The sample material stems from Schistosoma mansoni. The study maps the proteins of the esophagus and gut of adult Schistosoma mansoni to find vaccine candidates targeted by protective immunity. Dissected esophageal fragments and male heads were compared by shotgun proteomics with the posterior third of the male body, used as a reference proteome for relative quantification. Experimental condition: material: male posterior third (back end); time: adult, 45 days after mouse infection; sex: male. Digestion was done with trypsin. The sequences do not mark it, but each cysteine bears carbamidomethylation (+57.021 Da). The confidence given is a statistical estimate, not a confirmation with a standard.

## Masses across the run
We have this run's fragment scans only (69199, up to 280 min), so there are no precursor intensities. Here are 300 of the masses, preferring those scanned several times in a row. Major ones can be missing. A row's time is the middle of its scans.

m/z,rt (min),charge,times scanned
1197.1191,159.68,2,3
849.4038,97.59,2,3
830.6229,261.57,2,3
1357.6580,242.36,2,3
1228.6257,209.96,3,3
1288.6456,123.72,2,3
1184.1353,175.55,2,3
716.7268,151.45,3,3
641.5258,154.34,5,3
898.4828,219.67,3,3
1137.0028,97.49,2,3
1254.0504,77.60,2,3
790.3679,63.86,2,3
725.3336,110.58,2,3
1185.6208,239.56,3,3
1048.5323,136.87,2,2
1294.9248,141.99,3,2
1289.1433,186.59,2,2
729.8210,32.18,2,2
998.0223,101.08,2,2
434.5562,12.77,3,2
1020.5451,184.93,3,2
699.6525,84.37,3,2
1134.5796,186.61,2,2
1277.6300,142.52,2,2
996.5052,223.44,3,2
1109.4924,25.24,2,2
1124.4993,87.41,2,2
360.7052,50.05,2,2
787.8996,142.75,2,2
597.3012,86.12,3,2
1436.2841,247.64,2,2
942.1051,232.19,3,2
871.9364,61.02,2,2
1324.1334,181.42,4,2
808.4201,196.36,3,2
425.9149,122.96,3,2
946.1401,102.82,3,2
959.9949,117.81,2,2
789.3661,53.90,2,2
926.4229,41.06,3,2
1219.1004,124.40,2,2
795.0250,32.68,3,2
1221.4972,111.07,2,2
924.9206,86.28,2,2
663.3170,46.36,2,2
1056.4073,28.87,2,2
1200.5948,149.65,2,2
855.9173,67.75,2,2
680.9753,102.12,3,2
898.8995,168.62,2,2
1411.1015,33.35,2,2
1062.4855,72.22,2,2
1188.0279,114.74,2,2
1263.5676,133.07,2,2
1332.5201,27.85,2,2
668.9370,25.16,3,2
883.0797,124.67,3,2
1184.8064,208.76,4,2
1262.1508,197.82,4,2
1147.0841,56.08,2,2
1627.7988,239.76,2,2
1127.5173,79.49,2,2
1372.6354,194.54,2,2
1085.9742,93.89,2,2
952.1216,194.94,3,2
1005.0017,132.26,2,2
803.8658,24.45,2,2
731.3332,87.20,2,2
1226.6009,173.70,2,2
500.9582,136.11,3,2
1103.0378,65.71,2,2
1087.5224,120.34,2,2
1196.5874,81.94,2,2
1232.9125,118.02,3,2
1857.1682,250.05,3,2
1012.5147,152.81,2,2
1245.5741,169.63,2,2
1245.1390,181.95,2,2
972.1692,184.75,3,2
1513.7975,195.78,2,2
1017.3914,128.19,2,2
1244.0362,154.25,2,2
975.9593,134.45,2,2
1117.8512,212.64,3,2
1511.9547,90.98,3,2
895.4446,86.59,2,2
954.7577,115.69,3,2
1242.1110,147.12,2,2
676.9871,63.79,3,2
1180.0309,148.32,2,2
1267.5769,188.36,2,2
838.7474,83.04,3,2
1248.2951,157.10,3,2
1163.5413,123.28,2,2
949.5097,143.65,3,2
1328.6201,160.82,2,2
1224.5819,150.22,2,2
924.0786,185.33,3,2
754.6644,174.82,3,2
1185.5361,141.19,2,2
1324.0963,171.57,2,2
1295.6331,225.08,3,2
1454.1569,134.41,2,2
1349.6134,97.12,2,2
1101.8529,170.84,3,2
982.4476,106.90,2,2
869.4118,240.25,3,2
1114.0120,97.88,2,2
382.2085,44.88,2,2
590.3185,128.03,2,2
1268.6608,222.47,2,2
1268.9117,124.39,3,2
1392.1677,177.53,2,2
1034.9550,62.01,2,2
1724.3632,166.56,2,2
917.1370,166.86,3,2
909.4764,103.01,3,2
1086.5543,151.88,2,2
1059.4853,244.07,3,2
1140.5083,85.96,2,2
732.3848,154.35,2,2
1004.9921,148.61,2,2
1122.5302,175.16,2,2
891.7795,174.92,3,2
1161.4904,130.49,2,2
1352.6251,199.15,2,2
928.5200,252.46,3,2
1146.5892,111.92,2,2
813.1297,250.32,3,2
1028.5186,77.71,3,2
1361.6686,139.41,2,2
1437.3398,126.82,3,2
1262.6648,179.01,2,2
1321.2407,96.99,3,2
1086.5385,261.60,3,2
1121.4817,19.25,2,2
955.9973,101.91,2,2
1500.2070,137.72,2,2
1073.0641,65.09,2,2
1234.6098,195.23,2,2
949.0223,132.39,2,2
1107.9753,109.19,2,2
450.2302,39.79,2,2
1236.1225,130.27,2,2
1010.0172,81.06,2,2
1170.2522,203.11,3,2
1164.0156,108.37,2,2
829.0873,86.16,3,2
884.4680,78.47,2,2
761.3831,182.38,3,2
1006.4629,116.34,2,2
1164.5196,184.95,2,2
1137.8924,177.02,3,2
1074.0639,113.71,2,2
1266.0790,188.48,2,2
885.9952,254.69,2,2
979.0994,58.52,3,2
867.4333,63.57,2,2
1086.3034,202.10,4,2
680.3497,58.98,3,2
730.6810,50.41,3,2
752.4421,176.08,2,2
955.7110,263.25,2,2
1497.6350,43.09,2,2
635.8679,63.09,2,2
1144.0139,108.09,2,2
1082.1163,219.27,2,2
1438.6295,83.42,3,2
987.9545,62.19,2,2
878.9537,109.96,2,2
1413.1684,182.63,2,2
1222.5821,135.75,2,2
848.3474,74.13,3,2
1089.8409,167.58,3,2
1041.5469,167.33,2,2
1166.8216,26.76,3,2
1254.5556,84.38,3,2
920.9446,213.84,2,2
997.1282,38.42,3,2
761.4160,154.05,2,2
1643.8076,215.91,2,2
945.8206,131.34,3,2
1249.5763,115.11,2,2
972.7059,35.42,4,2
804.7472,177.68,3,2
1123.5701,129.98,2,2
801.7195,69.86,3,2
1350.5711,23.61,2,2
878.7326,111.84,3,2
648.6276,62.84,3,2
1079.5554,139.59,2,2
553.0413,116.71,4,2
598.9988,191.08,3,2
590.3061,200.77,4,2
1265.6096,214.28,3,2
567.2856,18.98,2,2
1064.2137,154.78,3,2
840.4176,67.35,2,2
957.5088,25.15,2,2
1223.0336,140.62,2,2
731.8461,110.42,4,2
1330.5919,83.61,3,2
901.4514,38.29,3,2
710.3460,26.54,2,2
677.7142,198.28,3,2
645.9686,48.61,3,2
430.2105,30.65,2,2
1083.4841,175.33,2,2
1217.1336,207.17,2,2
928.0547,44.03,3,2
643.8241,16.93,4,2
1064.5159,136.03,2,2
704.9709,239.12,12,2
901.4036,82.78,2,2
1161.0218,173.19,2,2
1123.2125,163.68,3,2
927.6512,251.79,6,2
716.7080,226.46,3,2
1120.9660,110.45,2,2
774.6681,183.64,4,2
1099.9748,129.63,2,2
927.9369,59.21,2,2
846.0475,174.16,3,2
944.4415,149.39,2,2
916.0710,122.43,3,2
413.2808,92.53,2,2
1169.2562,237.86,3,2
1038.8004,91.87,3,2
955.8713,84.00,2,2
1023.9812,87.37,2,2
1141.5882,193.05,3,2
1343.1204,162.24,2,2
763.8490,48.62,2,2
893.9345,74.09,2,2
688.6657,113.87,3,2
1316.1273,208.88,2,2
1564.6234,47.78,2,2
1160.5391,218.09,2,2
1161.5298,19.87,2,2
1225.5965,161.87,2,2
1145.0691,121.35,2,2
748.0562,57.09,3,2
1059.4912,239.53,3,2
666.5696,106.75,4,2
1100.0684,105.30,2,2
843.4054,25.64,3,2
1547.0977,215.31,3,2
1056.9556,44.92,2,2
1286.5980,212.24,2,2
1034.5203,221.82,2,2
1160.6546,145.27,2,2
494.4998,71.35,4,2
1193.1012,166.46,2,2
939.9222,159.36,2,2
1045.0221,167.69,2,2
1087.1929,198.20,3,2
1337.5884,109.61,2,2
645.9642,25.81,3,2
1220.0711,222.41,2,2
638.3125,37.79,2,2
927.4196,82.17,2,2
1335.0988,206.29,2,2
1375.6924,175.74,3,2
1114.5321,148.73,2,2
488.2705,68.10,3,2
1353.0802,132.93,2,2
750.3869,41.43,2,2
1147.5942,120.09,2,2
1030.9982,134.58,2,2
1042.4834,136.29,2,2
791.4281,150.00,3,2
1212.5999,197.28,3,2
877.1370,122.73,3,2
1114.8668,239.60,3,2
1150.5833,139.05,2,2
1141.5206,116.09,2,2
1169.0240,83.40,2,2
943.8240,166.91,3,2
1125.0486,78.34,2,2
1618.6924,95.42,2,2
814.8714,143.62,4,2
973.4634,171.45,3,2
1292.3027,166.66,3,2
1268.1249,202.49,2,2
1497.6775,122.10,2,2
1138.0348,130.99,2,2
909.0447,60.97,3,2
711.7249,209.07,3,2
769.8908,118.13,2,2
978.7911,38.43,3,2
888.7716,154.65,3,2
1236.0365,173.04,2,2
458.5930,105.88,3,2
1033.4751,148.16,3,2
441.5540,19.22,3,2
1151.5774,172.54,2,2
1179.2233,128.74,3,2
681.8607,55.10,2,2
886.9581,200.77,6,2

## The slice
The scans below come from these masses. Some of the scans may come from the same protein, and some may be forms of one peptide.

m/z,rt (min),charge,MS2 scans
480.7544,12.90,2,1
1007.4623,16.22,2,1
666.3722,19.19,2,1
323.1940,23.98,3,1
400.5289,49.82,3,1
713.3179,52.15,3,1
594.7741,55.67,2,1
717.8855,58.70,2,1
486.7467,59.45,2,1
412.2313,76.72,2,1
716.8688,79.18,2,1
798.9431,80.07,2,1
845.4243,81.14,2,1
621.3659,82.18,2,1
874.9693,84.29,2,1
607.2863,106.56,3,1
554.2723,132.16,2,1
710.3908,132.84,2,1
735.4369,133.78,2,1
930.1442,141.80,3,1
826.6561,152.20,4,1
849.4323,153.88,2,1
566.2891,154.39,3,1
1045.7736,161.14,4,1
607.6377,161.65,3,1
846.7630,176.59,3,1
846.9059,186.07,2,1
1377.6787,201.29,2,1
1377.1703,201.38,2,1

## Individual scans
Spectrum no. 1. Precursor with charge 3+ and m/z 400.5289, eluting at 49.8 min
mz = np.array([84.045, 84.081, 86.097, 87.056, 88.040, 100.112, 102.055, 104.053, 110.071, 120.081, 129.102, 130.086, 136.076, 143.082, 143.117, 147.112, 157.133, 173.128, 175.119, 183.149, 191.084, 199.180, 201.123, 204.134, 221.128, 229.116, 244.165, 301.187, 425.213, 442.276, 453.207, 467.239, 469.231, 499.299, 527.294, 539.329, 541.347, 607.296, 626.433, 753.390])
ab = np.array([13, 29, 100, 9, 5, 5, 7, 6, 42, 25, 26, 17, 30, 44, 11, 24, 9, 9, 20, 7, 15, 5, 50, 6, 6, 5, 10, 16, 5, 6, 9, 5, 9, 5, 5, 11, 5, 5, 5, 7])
Identified fragments:
| m/z | ion |
|---|---|
| 147.112 | y1 |
| 204.134 | y2 |
| 301.187 | y3 |
| 753.390 | y7 |
| 129.102 | y1-H2O |
| 130.086 | y1-NH3 |
| 191.084 | a2 |
| 453.207 | int DSLH |
| 84.081 | K-NH3 immonium |
| 86.097 | L/I immonium |
| 88.040 | D immonium |
| 104.053 | M immonium |
| 110.071 | H immonium |
ID: SMDIDSLHPGK
How sure: 0.90
Source protein: Hexokinase (Q26609)

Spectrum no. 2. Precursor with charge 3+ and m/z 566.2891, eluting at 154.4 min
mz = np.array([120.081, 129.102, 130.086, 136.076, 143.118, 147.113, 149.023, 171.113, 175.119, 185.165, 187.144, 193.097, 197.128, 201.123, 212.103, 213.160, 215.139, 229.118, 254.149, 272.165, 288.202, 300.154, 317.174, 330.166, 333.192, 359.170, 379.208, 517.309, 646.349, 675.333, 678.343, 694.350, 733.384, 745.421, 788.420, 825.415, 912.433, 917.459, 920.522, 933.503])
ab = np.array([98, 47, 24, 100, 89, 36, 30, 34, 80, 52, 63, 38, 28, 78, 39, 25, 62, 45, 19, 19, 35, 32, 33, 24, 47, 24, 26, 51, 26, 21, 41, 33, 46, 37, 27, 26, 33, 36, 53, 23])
Identified fragments:
| m/z | ion |
|---|---|
| 175.119 | y1 |
| 517.309 | y4 |
| 646.349 | y5 |
| 733.384 | y6 |
| 933.503 | y8 |
| 215.139 | a2 |
| 330.166 | int LSE |
| 359.170 | int PNF |
| 120.081 | F immonium |
| 136.076 | Y immonium |
ID: ELPNFYSLSETLQR
How sure: 0.90
Source protein: Translation initiation factor eIF2B subunit gamma (A0A3Q0KV47)

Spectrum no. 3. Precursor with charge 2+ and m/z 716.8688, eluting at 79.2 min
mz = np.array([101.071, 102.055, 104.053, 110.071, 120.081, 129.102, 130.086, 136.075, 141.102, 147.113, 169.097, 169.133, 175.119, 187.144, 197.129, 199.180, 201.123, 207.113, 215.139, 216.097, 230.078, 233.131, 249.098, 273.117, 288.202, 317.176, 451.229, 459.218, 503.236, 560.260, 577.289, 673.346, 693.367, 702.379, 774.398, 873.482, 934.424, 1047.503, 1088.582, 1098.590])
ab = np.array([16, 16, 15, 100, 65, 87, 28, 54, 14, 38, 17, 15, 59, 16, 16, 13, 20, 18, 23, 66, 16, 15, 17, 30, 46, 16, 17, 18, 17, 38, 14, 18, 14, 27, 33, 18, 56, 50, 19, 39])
Identified fragments:
| m/z | ion |
|---|---|
| 175.119 | y1 |
| 215.139 | b2 |
| 197.129 | b2-H2O |
| 187.144 | a2 |
| 101.071 | Q immonium |
| 102.055 | E immonium |
ID: TLQEELNESITR
How sure: 0.30
Other possibilities: TQLEELNESITR (confidence 0.30)
The order of two neighbouring residues is in doubt.

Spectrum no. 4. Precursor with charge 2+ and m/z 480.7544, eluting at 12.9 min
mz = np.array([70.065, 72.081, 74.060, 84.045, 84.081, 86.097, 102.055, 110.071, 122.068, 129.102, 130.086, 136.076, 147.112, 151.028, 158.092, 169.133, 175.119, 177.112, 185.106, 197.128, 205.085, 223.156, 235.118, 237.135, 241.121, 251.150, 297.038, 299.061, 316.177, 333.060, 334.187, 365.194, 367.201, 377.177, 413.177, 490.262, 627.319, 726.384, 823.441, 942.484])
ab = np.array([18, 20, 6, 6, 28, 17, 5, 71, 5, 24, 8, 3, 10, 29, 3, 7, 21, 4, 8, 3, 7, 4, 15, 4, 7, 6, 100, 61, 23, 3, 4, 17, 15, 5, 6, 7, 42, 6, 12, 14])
Identified fragments:
| m/z | ion |
|---|---|
| 175.119 | y1 |
| 377.177 | y3 |
| 490.262 | y4 |
| 627.319 | y5 |
| 726.384 | y6 |
| 823.441 | y7 |
| 235.118 | b2 |
| 334.187 | b3 |
| 158.092 | y1-NH3 |
| 316.177 | b3-H2O |
| 169.133 | int PV-CO |
| 197.128 | int PV |
| 223.156 | int HI-CO |
| 237.135 | int VH |
| 251.150 | int HI |
| 70.065 | P immonium |
| 72.081 | V immonium |
| 86.097 | L/I immonium |
| 110.071 | H immonium |
ID: HPVHISDR
How sure: 0.99
Source protein: Putative sorting and assembly machinery (Sam50) protein (A0A3Q0KSI1)

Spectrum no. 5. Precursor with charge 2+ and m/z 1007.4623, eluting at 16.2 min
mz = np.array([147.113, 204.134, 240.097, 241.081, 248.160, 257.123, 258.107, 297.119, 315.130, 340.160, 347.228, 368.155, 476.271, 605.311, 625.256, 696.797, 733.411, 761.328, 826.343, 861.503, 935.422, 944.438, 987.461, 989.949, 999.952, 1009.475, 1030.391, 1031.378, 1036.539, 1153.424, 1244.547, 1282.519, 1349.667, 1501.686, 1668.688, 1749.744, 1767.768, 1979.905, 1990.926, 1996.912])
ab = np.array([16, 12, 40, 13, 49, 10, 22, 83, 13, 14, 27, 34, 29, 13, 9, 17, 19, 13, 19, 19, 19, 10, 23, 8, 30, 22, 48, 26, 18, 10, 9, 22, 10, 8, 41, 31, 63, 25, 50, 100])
Identified fragments: no ion series assigned
ID: not identified

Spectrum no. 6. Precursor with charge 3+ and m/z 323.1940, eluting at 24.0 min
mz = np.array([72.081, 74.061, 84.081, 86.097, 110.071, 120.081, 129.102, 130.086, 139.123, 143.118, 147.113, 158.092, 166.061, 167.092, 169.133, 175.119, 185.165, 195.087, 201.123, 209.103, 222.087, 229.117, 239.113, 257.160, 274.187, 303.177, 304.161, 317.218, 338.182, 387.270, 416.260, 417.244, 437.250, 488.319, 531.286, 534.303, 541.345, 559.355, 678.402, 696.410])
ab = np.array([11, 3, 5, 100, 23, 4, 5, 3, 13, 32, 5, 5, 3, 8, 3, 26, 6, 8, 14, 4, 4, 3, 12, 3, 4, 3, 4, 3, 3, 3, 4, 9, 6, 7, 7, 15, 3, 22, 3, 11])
Identified fragments:
| m/z | ion |
|---|---|
| 175.119 | y1 |
| 274.187 | y2 |
| 387.270 | y3 |
| 488.319 | y4 |
| 559.355 | y5 |
| 696.410 | y6 |
| 158.092 | y1-NH3 |
| 257.160 | y2-NH3 |
| 541.345 | y5-H2O |
| 678.402 | y6-H2O |
| 143.118 | a2 |
| 209.103 | int HA |
| 239.113 | int TH |
| 72.081 | V immonium |
| 74.061 | T immonium |
| 86.097 | L/I immonium |
| 110.071 | H immonium |
ID: GLTHATLVR
How sure: 0.99
Source protein: Hexokinase (Q26609)

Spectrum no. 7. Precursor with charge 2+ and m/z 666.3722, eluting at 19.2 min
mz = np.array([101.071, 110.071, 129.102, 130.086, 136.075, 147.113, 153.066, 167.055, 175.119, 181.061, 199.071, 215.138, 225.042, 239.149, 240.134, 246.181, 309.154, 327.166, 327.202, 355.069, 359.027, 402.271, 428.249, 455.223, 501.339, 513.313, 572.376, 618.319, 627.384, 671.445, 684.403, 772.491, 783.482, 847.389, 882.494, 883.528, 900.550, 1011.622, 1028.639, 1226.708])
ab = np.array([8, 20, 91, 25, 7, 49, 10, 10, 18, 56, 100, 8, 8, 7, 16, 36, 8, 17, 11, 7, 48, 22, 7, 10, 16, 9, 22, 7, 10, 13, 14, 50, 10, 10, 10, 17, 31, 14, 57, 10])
Identified fragments:
| m/z | ion |
|---|---|
| 147.113 | y1 |
| 246.181 | y2 |
| 513.313 | b5 |
| 129.102 | y1-H2O |
| 130.086 | y1-NH3 |
| 101.071 | Q immonium |
ID: VQTALTMNQVVK
How sure: 0.90
Source protein: Charged multivesicular body protein 1a (A0A3Q0KG83)

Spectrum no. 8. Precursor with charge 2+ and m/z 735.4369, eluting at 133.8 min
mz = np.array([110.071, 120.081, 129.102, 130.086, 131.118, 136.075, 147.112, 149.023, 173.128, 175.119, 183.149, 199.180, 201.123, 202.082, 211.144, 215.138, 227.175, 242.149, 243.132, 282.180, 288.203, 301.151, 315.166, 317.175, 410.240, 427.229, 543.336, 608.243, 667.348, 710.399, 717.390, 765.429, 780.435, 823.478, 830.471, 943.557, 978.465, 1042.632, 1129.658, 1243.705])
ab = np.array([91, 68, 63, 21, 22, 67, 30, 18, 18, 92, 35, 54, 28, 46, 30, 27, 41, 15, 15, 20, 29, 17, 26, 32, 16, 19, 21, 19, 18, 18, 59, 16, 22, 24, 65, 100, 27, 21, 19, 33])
Identified fragments:
| m/z | ion |
|---|---|
| 147.112 | y1 |
| 717.390 | y6 |
| 830.471 | y7 |
| 943.557 | y8 |
| 1042.632 | y9 |
| 1129.658 | y10 |
| 1243.705 | y11 |
| 227.175 | b2 |
| 129.102 | y1-H2O |
| 130.086 | y1-NH3 |
| 410.240 | b4-H2O |
| 199.180 | a2 |
| 301.151 | int NSV |
ID: ILNSVLLS[Formyl]NVEIK
How sure: 0.85
Source protein: Translation initiation factor eIF2B subunit gamma (A0A3Q0KV47)

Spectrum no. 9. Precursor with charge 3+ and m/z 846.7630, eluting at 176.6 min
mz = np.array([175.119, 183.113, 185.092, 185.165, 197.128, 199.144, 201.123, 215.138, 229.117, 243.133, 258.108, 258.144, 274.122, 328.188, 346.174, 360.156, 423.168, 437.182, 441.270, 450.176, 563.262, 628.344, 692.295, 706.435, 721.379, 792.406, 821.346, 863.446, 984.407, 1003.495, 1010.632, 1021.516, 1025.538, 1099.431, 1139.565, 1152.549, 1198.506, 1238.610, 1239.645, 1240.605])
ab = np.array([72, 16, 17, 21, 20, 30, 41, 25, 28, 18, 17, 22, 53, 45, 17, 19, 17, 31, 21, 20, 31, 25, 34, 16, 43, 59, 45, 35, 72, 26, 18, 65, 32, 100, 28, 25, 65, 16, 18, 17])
Identified fragments:
| m/z | ion |
|---|---|
| 175.119 | y1 |
| 450.176 | y3 |
| 563.262 | y4 |
| 692.295 | y5 |
| 821.346 | y6 |
| 984.407 | y7 |
| 1099.431 | y8 |
| 1198.506 | y9 |
| 199.144 | b2 |
| 328.188 | b3 |
| 441.270 | b4 |
| 183.113 | int LS-H2O |
| 201.123 | int LS |
| 215.138 | int EI-CO |
| 229.117 | int VE |
| 243.133 | int EI |
| 274.122 | int IC |
| 360.156 | int PFD |
ID: VVEILKPFDLSVVDYEEICDR
How sure: 0.99
Source protein: Hexokinase (Q26609)

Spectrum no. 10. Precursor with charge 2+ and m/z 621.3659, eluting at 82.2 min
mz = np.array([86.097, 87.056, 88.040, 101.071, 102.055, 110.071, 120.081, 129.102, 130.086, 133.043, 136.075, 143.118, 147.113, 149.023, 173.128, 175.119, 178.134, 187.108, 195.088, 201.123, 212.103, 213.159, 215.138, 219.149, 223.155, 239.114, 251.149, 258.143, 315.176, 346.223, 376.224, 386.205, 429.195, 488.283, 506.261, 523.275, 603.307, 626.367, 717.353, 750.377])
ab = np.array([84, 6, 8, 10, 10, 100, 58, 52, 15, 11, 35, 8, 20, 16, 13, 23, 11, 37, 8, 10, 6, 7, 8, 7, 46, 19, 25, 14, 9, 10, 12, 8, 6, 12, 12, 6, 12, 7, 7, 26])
Identified fragments:
| m/z | ion |
|---|---|
| 147.113 | y1 |
| 251.149 | b2 |
| 626.367 | b5 |
| 129.102 | y1-H2O |
| 130.086 | y1-NH3 |
| 258.143 | y2-NH3 |
| 386.205 | y3-H2O |
| 346.223 | b3-H2O |
| 223.155 | a2 |
| 213.159 | int IV |
| 376.224 | int IVY |
| 86.097 | L/I immonium |
| 101.071 | Q immonium |
| 102.055 | E immonium |
| 110.071 | H immonium |
| 136.075 | Y immonium |
ID: HIIVYLVEQK
How sure: 0.90
Source protein: Hexokinase (Q26609)

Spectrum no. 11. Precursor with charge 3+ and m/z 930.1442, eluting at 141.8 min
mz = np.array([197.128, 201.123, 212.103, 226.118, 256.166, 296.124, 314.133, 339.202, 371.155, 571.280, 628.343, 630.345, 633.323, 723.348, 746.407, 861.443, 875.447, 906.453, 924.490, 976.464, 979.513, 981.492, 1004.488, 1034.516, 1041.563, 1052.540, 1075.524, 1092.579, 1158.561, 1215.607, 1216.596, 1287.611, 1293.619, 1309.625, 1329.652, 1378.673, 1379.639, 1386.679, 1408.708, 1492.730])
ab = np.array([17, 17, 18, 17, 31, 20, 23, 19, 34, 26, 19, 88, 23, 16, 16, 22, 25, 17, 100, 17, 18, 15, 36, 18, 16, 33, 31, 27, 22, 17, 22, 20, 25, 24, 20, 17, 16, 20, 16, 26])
Identified fragments:
| m/z | ion |
|---|---|
| 630.345 | y6 |
| 979.513 | y9 |
| 981.492 | y18++ |
| 201.123 | b2 |
| 875.447 | y8-NH3 |
| 296.124 | int PSE-H2O |
| 314.133 | int PSE |
| 371.155 | int PASD |
ID: SIPSELTVTTNDHSTLISYVPASDIK
How sure: 0.60
Source protein: Translation initiation factor eIF2B subunit gamma (A0A3Q0KV47), if the peptide is right

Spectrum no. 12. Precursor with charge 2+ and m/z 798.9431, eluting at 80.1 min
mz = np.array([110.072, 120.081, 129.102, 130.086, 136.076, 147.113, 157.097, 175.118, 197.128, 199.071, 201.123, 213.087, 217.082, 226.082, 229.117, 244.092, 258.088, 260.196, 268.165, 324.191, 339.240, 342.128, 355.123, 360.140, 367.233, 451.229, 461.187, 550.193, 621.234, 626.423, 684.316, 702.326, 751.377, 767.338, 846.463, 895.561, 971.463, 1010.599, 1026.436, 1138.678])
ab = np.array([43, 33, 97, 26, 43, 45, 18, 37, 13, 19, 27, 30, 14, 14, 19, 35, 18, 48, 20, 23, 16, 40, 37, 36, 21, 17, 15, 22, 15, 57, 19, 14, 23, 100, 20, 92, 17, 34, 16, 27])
Identified fragments:
| m/z | ion |
|---|---|
| 147.113 | y1 |
| 260.196 | y2 |
| 626.423 | y6 |
| 895.561 | y9 |
| 1138.678 | y11 |
| 360.140 | b3 |
| 702.326 | b6 |
| 971.463 | b9 |
| 129.102 | y1-H2O |
| 130.086 | y1-NH3 |
| 213.087 | b2-H2O |
| 342.128 | b3-H2O |
| 684.316 | b6-H2O |
| 268.165 | int PLG |
| 367.233 | int PLGV |
ID: ETEVKDPTAPLGVLK
How sure: 0.99
Source protein: Putative sorting and assembly machinery (Sam50) protein (A0A3Q0KSI1)

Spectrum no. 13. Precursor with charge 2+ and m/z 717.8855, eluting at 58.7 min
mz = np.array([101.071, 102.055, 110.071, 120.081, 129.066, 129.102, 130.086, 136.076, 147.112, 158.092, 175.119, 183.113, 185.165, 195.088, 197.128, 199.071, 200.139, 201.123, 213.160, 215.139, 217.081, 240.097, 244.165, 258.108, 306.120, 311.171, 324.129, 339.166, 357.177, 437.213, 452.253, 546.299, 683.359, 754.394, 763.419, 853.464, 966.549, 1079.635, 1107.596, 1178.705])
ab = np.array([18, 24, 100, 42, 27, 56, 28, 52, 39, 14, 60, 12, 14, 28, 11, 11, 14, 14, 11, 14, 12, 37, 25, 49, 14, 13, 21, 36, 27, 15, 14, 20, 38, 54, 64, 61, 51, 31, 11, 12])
Identified fragments:
| m/z | ion |
|---|---|
| 147.112 | y1 |
| 244.165 | y2 |
| 195.088 | b2 |
| 324.129 | b3 |
| 437.213 | b4 |
| 129.102 | y1-H2O |
| 130.086 | y1-NH3 |
| 306.120 | b3-H2O |
| 101.071 | Q immonium |
| 102.055 | E immonium |
| 110.071 | H immonium |
ID: HGEILSALQQNPK
How sure: 0.90
Source protein: Syntaxin, putative (A0A3Q0KTV4)
Probable co-eluting peptide: EQVLIVAHGNSLR, 2+, precursor 718.41. Ions: y1 175.119, b2 258.108, b3 357.177, y5 546.299, y6 683.359, y7 754.394, y8 853.464, y9 966.549, y10 1079.635, y11 1178.705

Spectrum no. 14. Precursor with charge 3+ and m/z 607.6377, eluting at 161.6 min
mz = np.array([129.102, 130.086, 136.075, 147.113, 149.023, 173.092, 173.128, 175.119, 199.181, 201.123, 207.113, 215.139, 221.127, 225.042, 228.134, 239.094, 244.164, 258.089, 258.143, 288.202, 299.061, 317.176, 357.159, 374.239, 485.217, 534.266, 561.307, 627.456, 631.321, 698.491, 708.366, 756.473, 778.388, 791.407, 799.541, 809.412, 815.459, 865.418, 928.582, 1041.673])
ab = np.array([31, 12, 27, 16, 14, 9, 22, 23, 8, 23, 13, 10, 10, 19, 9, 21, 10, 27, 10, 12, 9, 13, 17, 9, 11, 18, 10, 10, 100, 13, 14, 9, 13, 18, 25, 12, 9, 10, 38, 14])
Identified fragments:
| m/z | ion |
|---|---|
| 147.113 | y1 |
| 374.239 | y3 |
| 534.266 | y4 |
| 631.321 | y5 |
| 778.388 | y6 |
| 865.418 | y7 |
| 561.307 | b5 |
| 708.366 | b6 |
| 809.412 | b7 |
| 129.102 | y1-H2O |
| 130.086 | y1-NH3 |
| 258.143 | y2-NH3 |
| 791.407 | b7-H2O |
| 357.159 | int PCV |
| 485.217 | int PCVQ |
ID: KFDLGFTFSFPCVQK
How sure: 0.99
Source protein: Hexokinase (Q26609)

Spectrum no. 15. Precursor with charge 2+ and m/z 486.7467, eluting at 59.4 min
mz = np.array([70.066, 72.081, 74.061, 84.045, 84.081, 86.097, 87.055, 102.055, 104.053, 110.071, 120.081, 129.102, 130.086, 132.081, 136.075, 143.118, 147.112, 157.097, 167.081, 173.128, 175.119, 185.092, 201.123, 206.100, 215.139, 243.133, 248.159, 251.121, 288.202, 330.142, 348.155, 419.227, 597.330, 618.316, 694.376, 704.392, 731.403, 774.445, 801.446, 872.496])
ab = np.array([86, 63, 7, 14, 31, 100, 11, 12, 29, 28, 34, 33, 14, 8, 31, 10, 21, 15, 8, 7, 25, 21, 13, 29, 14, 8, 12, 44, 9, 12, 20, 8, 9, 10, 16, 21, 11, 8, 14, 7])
Identified fragments:
| m/z | ion |
|---|---|
| 147.112 | y1 |
| 248.159 | y2 |
| 597.330 | y5 |
| 694.376 | y6 |
| 129.102 | y1-H2O |
| 130.086 | y1-NH3 |
| 251.121 | a2 |
| 157.097 | int PS-CO |
| 167.081 | int PS-H2O |
| 173.128 | int VT-CO |
| 185.092 | int PS |
| 201.123 | int VT |
| 330.142 | int PSY-H2O |
| 348.155 | int PSY |
| 70.066 | P immonium |
| 72.081 | V immonium |
| 74.061 | T immonium |
| 84.081 | K-NH3 immonium |
| 104.053 | M immonium |
| 120.081 | F immonium |
| 136.075 | Y immonium |
ID: MFPSYVTK
How sure: 0.99
Source protein: Hexokinase (Q26609)

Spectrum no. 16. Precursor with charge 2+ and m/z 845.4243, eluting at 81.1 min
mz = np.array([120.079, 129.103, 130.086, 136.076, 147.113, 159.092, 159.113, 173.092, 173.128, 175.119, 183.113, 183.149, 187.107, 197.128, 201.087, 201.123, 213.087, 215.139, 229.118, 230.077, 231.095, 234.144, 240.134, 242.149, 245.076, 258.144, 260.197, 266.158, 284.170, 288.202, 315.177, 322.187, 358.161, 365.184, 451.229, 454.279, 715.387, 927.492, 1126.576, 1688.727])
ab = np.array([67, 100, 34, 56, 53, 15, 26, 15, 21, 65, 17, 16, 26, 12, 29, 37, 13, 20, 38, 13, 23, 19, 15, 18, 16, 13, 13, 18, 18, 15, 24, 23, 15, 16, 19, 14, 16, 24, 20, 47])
Identified fragments:
| m/z | ion |
|---|---|
| 147.113 | y1 |
| 284.170 | y2 |
| 454.279 | y4 |
| 927.492 | y9 |
| 1126.576 | y11 |
| 187.107 | b2 |
| 129.103 | y1-H2O |
| 130.086 | y1-NH3 |
| 159.113 | a2 |
| 120.079 | F immonium |
ID: SVFTEAQAESSVGLHK
How sure: 0.90
Source protein: Putative sorting and assembly machinery (Sam50) protein (A0A3Q0KSI1)

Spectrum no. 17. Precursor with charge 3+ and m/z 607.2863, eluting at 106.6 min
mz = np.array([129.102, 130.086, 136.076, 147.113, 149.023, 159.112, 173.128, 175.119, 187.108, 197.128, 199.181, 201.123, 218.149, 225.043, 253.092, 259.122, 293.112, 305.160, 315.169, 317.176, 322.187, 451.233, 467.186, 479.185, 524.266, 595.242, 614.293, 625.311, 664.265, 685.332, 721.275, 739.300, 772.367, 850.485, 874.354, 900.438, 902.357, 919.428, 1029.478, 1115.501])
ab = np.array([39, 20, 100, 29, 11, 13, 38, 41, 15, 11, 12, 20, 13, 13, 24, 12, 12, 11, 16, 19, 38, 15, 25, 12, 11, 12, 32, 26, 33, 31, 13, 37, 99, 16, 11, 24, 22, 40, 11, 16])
Identified fragments:
| m/z | ion |
|---|---|
| 147.113 | y1 |
| 218.149 | y2 |
| 187.108 | b2 |
| 129.102 | y1-H2O |
| 130.086 | y1-NH3 |
| 201.123 | y2-NH3 |
| 159.112 | a2 |
| 315.169 | int SIGG |
| 136.076 | Y immonium |
ID: VSIGGTEGNWDHYWAK
How sure: 0.60
Source protein: Putative sorting and assembly machinery (Sam50) protein (A0A3Q0KSI1), if the peptide is right
Probable co-eluting peptide: HDVDQSGYFSAYEFR, 3+, precursor 607.60. Ions: y1 175.119, b2 253.092, y2 322.187, y3 451.233, b4 467.186, y4 614.293, y5 685.332, b7 739.300, y6 772.367, y7 919.428

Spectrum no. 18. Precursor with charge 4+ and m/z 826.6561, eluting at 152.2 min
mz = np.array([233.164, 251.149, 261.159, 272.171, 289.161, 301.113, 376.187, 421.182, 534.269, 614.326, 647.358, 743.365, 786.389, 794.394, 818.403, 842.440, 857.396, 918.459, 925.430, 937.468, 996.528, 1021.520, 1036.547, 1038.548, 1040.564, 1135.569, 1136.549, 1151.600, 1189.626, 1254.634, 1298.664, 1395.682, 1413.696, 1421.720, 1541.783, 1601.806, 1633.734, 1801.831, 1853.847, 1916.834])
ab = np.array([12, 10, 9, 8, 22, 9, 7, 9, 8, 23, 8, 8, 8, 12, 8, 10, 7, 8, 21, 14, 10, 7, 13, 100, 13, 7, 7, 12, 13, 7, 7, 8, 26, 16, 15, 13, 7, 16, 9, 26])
Identified fragments:
| m/z | ion |
|---|---|
| 289.161 | y2 |
| 614.326 | y5 |
| 743.365 | y6 |
| 842.440 | y7 |
| 1038.548 | y9 |
| 421.182 | b4 |
| 534.269 | b5 |
| 647.358 | b6 |
| 1801.831 | b15 |
| 1916.834 | b16 |
| 1021.520 | y9-NH3 |
| 251.149 | int HL |
ID: DPAHLLYNTHYM[Oxidation]LTDDLHVPVVEPIDNR
How sure: 0.90
Source protein: Hexokinase (Q26609)

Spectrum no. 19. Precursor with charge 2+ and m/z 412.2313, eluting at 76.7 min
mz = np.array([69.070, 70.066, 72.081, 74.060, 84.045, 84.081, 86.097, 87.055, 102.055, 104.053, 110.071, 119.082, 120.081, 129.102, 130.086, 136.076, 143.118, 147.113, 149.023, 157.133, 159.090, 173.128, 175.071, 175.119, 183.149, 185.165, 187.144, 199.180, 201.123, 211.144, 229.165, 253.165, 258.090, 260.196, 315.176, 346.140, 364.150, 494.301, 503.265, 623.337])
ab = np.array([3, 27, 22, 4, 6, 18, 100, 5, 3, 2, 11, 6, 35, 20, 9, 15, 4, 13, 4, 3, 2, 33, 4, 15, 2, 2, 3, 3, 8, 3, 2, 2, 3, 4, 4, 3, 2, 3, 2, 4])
Identified fragments:
| m/z | ion |
|---|---|
| 147.113 | y1 |
| 260.196 | y2 |
| 494.301 | y4 |
| 623.337 | y5 |
| 201.123 | b2 |
| 129.102 | y1-H2O |
| 130.086 | y1-NH3 |
| 173.128 | a2 |
| 346.140 | int ESF-H2O |
| 364.150 | int ESF |
| 84.045 | E-H2O immonium |
| 84.081 | K-NH3 immonium |
| 86.097 | L/I immonium |
| 102.055 | E immonium |
| 120.081 | F immonium |
ID: SLESFLK
How sure: 0.55
Other possibilities: TVEALYK (confidence 0.30)
More than one sequence is compatible with the scan.
Source protein: Aldedh domain-containing protein (A0A3Q0KEJ5), if the peptide is right

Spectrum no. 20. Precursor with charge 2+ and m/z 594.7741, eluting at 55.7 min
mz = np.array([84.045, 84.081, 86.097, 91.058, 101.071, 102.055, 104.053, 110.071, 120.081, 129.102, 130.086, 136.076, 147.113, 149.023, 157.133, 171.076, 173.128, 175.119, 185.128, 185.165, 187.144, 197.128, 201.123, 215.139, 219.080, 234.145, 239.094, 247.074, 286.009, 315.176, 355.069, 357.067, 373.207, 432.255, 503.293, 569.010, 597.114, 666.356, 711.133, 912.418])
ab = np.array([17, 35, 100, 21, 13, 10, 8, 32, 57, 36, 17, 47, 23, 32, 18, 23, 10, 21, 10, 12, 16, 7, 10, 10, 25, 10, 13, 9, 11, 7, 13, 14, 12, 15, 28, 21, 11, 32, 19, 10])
Identified fragments:
| m/z | ion |
|---|---|
| 147.113 | y1 |
| 234.145 | y2 |
| 185.128 | b2 |
| 129.102 | y1-H2O |
| 130.086 | y1-NH3 |
| 157.133 | a2 |
| 84.045 | E-H2O immonium |
| 84.081 | K-NH3 immonium |
| 86.097 | L/I immonium |
| 102.055 | E immonium |
| 120.081 | F immonium |
| 136.076 | Y immonium |
ID: LAESFEYDSK
How sure: 0.90
Source protein: Aldedh domain-containing protein (A0A3Q0KEJ5)

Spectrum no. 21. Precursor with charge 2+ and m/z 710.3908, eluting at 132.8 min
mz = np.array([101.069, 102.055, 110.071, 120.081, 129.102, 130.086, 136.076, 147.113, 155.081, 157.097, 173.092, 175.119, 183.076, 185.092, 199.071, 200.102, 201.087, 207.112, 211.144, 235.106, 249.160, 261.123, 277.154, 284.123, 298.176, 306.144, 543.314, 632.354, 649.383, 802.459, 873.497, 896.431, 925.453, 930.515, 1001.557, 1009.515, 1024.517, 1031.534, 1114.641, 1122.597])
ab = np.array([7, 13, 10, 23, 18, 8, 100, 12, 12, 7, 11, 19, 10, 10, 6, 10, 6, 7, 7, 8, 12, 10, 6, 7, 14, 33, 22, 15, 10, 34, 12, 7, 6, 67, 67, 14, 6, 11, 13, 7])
Identified fragments:
| m/z | ion |
|---|---|
| 175.119 | y1 |
| 632.354 | y5 |
| 802.459 | y7 |
| 873.497 | y8 |
| 930.515 | y9 |
| 1001.557 | y10 |
| 1114.641 | y11 |
| 306.144 | b3 |
| 200.102 | int AGA |
| 207.112 | int AY-CO |
| 235.106 | int AY |
| 249.160 | int YL-CO |
| 277.154 | int YL |
| 136.076 | Y immonium |
ID: AAYLAGAGIACILR
How sure: 0.99
Source protein: Hexokinase (Q26609)

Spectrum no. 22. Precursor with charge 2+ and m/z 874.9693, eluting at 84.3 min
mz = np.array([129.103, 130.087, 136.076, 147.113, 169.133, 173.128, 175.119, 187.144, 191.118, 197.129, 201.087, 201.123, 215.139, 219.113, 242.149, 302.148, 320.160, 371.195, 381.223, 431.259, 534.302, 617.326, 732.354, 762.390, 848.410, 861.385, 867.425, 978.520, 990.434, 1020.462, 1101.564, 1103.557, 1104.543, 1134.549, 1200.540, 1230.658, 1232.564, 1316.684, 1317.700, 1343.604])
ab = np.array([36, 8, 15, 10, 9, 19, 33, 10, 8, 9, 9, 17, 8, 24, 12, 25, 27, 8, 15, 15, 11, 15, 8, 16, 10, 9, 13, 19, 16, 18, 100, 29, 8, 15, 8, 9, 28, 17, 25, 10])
Identified fragments:
| m/z | ion |
|---|---|
| 175.119 | y1 |
| 534.302 | y4 |
| 762.390 | y6 |
| 1101.564 | y9 |
| 1316.684 | y11 |
| 219.113 | b2 |
| 320.160 | b3 |
| 302.148 | b3-H2O |
| 191.118 | a2 |
| 136.076 | Y immonium |
ID: FATISKPLENNPYVR
How sure: 0.99
Source protein: Putative sorting and assembly machinery (Sam50) protein (A0A3Q0KSI1)

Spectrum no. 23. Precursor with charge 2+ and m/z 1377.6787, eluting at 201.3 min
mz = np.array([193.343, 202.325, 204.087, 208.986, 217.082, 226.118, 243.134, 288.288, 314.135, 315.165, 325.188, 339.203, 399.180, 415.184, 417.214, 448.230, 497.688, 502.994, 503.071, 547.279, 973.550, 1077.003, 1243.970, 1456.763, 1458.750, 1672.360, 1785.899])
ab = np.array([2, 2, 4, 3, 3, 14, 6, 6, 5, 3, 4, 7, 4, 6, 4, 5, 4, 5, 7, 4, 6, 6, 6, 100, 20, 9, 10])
Identified fragments:
| m/z | ion |
|---|---|
| 547.279 | y5 |
| 973.550 | y9 |
| 1456.763 | y14 |
| 1785.899 | y17 |
| 314.135 | b3 |
| 415.184 | b4 |
| 217.082 | int TD |
| 243.134 | int LE |
ID: PTDTYYNLESIPATVDEVVVSGLDR at M+1
How sure: 0.85
Source protein: Putative sorting and assembly machinery (Sam50) protein (A0A3Q0KSI1)

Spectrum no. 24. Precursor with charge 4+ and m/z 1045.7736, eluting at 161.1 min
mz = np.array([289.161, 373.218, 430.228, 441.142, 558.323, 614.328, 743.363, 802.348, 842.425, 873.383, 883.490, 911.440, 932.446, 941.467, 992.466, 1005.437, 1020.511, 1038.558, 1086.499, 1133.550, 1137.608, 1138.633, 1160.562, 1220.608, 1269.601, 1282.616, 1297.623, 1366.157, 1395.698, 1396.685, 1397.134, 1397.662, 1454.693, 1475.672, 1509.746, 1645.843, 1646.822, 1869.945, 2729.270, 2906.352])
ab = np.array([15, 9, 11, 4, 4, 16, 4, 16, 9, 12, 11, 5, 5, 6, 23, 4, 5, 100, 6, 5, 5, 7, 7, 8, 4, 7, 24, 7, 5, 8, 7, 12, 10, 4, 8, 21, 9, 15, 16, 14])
Compared with scan 18, this peptide measures about 876.47 Da heavier. The peaks in common include scan 18's y2, y5, y6, y7 and y9.
Identified fragments:
| m/z | ion |
|---|---|
| 289.161 | y2 |
| 614.328 | y5 |
| 743.363 | y6 |
| 842.425 | y7 |
| 1038.558 | y9 |
| 1137.608 | y10 |
| 992.466 | b8 |
| 1160.562 | b10 |
| 1297.623 | b11 |
| 1397.134 | b23++ |
| 2906.352 | b24 |
| 2729.270 | b23-CH4SO |
ID: YLTDVERDPAHLLYNTHYM[Oxidation]LTDDLHVPVVEPIDNR
How sure: 0.90
Source protein: Hexokinase (Q26609)

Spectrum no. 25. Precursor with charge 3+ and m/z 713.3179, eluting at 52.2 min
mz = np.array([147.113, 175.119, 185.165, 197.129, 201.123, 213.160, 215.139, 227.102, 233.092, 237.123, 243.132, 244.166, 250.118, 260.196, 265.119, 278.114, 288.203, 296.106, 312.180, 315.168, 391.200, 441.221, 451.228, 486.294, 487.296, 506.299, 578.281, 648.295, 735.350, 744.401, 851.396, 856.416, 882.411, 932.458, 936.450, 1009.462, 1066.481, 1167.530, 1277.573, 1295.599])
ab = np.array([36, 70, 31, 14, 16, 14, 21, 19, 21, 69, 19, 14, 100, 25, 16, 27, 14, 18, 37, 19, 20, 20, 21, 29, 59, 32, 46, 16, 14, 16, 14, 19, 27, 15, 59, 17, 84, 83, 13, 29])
Identified fragments:
| m/z | ion |
|---|---|
| 175.119 | y1 |
| 312.180 | y2 |
| 441.221 | y3 |
| 578.281 | y4 |
| 851.396 | y6 |
| 1009.462 | y8 |
| 1066.481 | y9 |
| 1167.530 | y10 |
| 1295.599 | y11 |
| 648.295 | y11++ |
| 278.114 | b2 |
| 391.200 | b3 |
| 1277.573 | y11-H2O |
| 250.118 | a2 |
| 215.139 | int IE-CO |
| 243.132 | int IE |
ID: NYIECYQTGGTCIHEHR
How sure: 0.90
Source protein: Translation initiation factor eIF2B subunit gamma (A0A3Q0KV47)

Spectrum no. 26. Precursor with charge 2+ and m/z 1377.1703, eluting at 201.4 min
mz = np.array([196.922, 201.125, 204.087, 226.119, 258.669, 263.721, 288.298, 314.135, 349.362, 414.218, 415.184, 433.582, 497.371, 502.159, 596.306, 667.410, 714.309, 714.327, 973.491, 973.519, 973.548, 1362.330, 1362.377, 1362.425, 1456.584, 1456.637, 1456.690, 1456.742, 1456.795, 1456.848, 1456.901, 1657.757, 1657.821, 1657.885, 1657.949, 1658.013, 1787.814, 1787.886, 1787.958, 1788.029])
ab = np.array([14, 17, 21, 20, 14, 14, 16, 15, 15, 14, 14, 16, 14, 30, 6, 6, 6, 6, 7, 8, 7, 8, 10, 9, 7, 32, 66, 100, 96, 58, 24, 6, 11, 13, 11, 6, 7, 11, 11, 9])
Identified fragments:
| m/z | ion |
|---|---|
| 973.519 | y9 |
| 1456.742 | y14 |
| 314.135 | b3 |
| 415.184 | b4 |
ID: PTDTYYNLESIPATVDEVVVSGLDR
How sure: 0.60
Source protein: Putative sorting and assembly machinery (Sam50) protein (A0A3Q0KSI1), if the peptide is right

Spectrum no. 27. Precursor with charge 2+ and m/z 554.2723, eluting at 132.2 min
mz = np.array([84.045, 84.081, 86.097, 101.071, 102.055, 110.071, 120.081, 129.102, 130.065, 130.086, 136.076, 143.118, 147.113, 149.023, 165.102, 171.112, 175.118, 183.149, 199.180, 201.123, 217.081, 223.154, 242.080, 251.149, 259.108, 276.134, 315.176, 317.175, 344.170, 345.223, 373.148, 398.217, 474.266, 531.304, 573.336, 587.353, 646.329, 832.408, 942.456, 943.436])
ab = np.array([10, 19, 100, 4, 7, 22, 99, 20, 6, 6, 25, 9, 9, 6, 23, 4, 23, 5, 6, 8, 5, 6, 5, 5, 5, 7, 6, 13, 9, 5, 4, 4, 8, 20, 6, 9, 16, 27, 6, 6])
Identified fragments:
| m/z | ion |
|---|---|
| 175.118 | y1 |
| 531.304 | y4 |
| 646.329 | y5 |
| 832.408 | y6 |
| 276.134 | b2 |
| 344.170 | y2-NH3 |
| 942.456 | y7-H2O |
| 943.436 | y7-NH3 |
| 259.108 | b2-NH3 |
| 373.148 | int WDA |
| 84.045 | Q-NH3 immonium |
| 101.071 | Q immonium |
| 120.081 | F immonium |
ID: FQWDAVWR
How sure: 0.99
Source protein: Putative sorting and assembly machinery (Sam50) protein (A0A3Q0KSI1)

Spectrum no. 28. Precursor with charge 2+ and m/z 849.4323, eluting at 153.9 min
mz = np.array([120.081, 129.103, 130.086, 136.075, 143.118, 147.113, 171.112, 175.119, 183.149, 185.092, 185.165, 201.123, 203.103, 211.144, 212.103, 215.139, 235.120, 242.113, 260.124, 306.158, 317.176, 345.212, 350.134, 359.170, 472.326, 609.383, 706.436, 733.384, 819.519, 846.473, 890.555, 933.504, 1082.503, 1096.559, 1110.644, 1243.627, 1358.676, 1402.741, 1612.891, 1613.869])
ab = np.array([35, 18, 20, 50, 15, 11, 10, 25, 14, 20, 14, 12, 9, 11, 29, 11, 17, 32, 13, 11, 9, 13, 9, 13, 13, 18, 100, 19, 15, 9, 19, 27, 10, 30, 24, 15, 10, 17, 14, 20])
Identified fragments:
| m/z | ion |
|---|---|
| 175.119 | y1 |
| 733.384 | y6 |
| 846.473 | y7 |
| 933.504 | y8 |
| 1096.559 | y9 |
| 1243.627 | y10 |
| 215.139 | a2 |
| 359.170 | int PNF |
| 120.081 | F immonium |
| 136.075 | Y immonium |
ID: ELPNFYSLSETLQR at M+1
How sure: 0.80
Other possibilities: ELPN[Deamidated]FYSLSETLQR (confidence 0.10)
The extra dalton could be deamidation or an isotope peak.
Source protein: Translation initiation factor eIF2B subunit gamma (A0A3Q0KV47)

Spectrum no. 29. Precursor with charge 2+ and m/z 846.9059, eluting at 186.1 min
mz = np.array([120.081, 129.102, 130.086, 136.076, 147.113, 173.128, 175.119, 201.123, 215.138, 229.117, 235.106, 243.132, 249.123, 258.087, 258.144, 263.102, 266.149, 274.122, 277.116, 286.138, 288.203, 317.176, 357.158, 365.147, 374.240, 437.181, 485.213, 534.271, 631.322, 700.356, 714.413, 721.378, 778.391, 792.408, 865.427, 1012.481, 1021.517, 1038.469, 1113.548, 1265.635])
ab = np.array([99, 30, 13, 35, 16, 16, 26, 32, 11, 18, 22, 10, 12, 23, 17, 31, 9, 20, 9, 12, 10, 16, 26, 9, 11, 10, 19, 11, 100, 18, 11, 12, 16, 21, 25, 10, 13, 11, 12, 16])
Against scan 14, the neutral mass is about 128.09 Da lighter. The peaks in common include that scan's y1, y3, y4, y5, y6 and y7.
Identified fragments:
| m/z | ion |
|---|---|
| 147.113 | y1 |
| 374.240 | y3 |
| 534.271 | y4 |
| 631.322 | y5 |
| 778.391 | y6 |
| 865.427 | y7 |
| 1012.481 | y8 |
| 1113.548 | y9 |
| 263.102 | b2 |
| 129.102 | y1-H2O |
| 130.086 | y1-NH3 |
| 258.144 | y2-NH3 |
| 235.106 | a2 |
| 201.123 | int DL-CO |
| 229.117 | int DL |
| 249.123 | int FT |
| 286.138 | int DLG |
| 357.158 | int PCV |
| 120.081 | F immonium |
ID: FDLGFTFSFPCVQK
How sure: 0.99
Source protein: Hexokinase (Q26609)

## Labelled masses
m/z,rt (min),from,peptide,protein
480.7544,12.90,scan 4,HPVHISDR,Putative sorting and assembly machinery (Sam50) protein (A0A3Q0KSI1)
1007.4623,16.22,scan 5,unknown,-
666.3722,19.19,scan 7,VQTALTMNQVVK,Charged multivesicular body protein 1a (A0A3Q0KG83)
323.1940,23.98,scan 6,GLTHATLVR,Hexokinase (Q26609)
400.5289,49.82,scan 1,SMDIDSLHPGK,Hexokinase (Q26609)
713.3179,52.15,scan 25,NYIECYQTGGTCIHEHR,Translation initiation factor eIF2B subunit gamma (A0A3Q0KV47)
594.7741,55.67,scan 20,LAESFEYDSK,Aldedh domain-containing protein (A0A3Q0KEJ5)
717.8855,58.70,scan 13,HGEILSALQQNPK,"Syntaxin, putative (A0A3Q0KTV4)"
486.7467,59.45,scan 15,MFPSYVTK,Hexokinase (Q26609)
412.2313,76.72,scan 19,SLESFLK (uncertain),"Aldedh domain-containing protein (A0A3Q0KEJ5), if the peptide is right"
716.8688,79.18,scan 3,TLQEELNESITR (only a guess),-
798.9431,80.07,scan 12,ETEVKDPTAPLGVLK,Putative sorting and assembly machinery (Sam50) protein (A0A3Q0KSI1)
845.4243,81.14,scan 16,SVFTEAQAESSVGLHK,Putative sorting and assembly machinery (Sam50) protein (A0A3Q0KSI1)
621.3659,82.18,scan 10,HIIVYLVEQK,Hexokinase (Q26609)
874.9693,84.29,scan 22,FATISKPLENNPYVR,Putative sorting and assembly machinery (Sam50) protein (A0A3Q0KSI1)
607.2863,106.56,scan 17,VSIGGTEGNWDHYWAK (uncertain),"Putative sorting and assembly machinery (Sam50) protein (A0A3Q0KSI1), if the peptide is right"
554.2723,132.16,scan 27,FQWDAVWR,Putative sorting and assembly machinery (Sam50) protein (A0A3Q0KSI1)
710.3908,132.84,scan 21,AAYLAGAGIACILR,Hexokinase (Q26609)
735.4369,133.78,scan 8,ILNSVLLS[Formyl]NVEIK,Translation initiation factor eIF2B subunit gamma (A0A3Q0KV47)
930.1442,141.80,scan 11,SIPSELTVTTNDHSTLISYVPASDIK (uncertain),"Translation initiation factor eIF2B subunit gamma (A0A3Q0KV47), if the peptide is right"
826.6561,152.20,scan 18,DPAHLLYNTHYM[Oxidation]LTDDLHVPVVEPIDNR,Hexokinase (Q26609)
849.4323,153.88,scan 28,ELPNFYSLSETLQR at M+1 (uncertain),Translation initiation factor eIF2B subunit gamma (A0A3Q0KV47)
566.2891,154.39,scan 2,ELPNFYSLSETLQR,Translation initiation factor eIF2B subunit gamma (A0A3Q0KV47)
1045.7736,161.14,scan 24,YLTDVERDPAHLLYNTHYM[Oxidation]LTDDLHVPVVEPIDNR,Hexokinase (Q26609)
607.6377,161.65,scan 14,KFDLGFTFSFPCVQK,Hexokinase (Q26609)
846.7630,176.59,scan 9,VVEILKPFDLSVVDYEEICDR,Hexokinase (Q26609)
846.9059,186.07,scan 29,FDLGFTFSFPCVQK,Hexokinase (Q26609)
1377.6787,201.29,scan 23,PTDTYYNLESIPATVDEVVVSGLDR at M+1,Putative sorting and assembly machinery (Sam50) protein (A0A3Q0KSI1)
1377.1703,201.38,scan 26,PTDTYYNLESIPATVDEVVVSGLDR (uncertain),"Putative sorting and assembly machinery (Sam50) protein (A0A3Q0KSI1), if the peptide is right"

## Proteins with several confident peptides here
- Scans 1, 6, 9, 10, 14, 15, 18, 21, 24 and 29: 10 peptides of Hexokinase (Q26609). These scans cover residues 12-32, 53-60, 136-159, 269-279, 297-306, 327-361 and 374-387 of its 451 residues.
- Scans 2, 8, 25 and 28: 3 peptides of Translation initiation factor eIF2B subunit gamma (A0A3Q0KV47). These scans cover residues 82-95, 256-272 and 342-354 of its 408 residues. Scan 11 may belong here too.
- Scans 4, 12, 16, 22, 23 and 27: 6 peptides of Putative sorting and assembly machinery (Sam50) protein (A0A3Q0KSI1). These scans cover residues 2-26, 143-157, 180-218 and 320-327 of its 507 residues. Scans 17 and 26 may belong here too.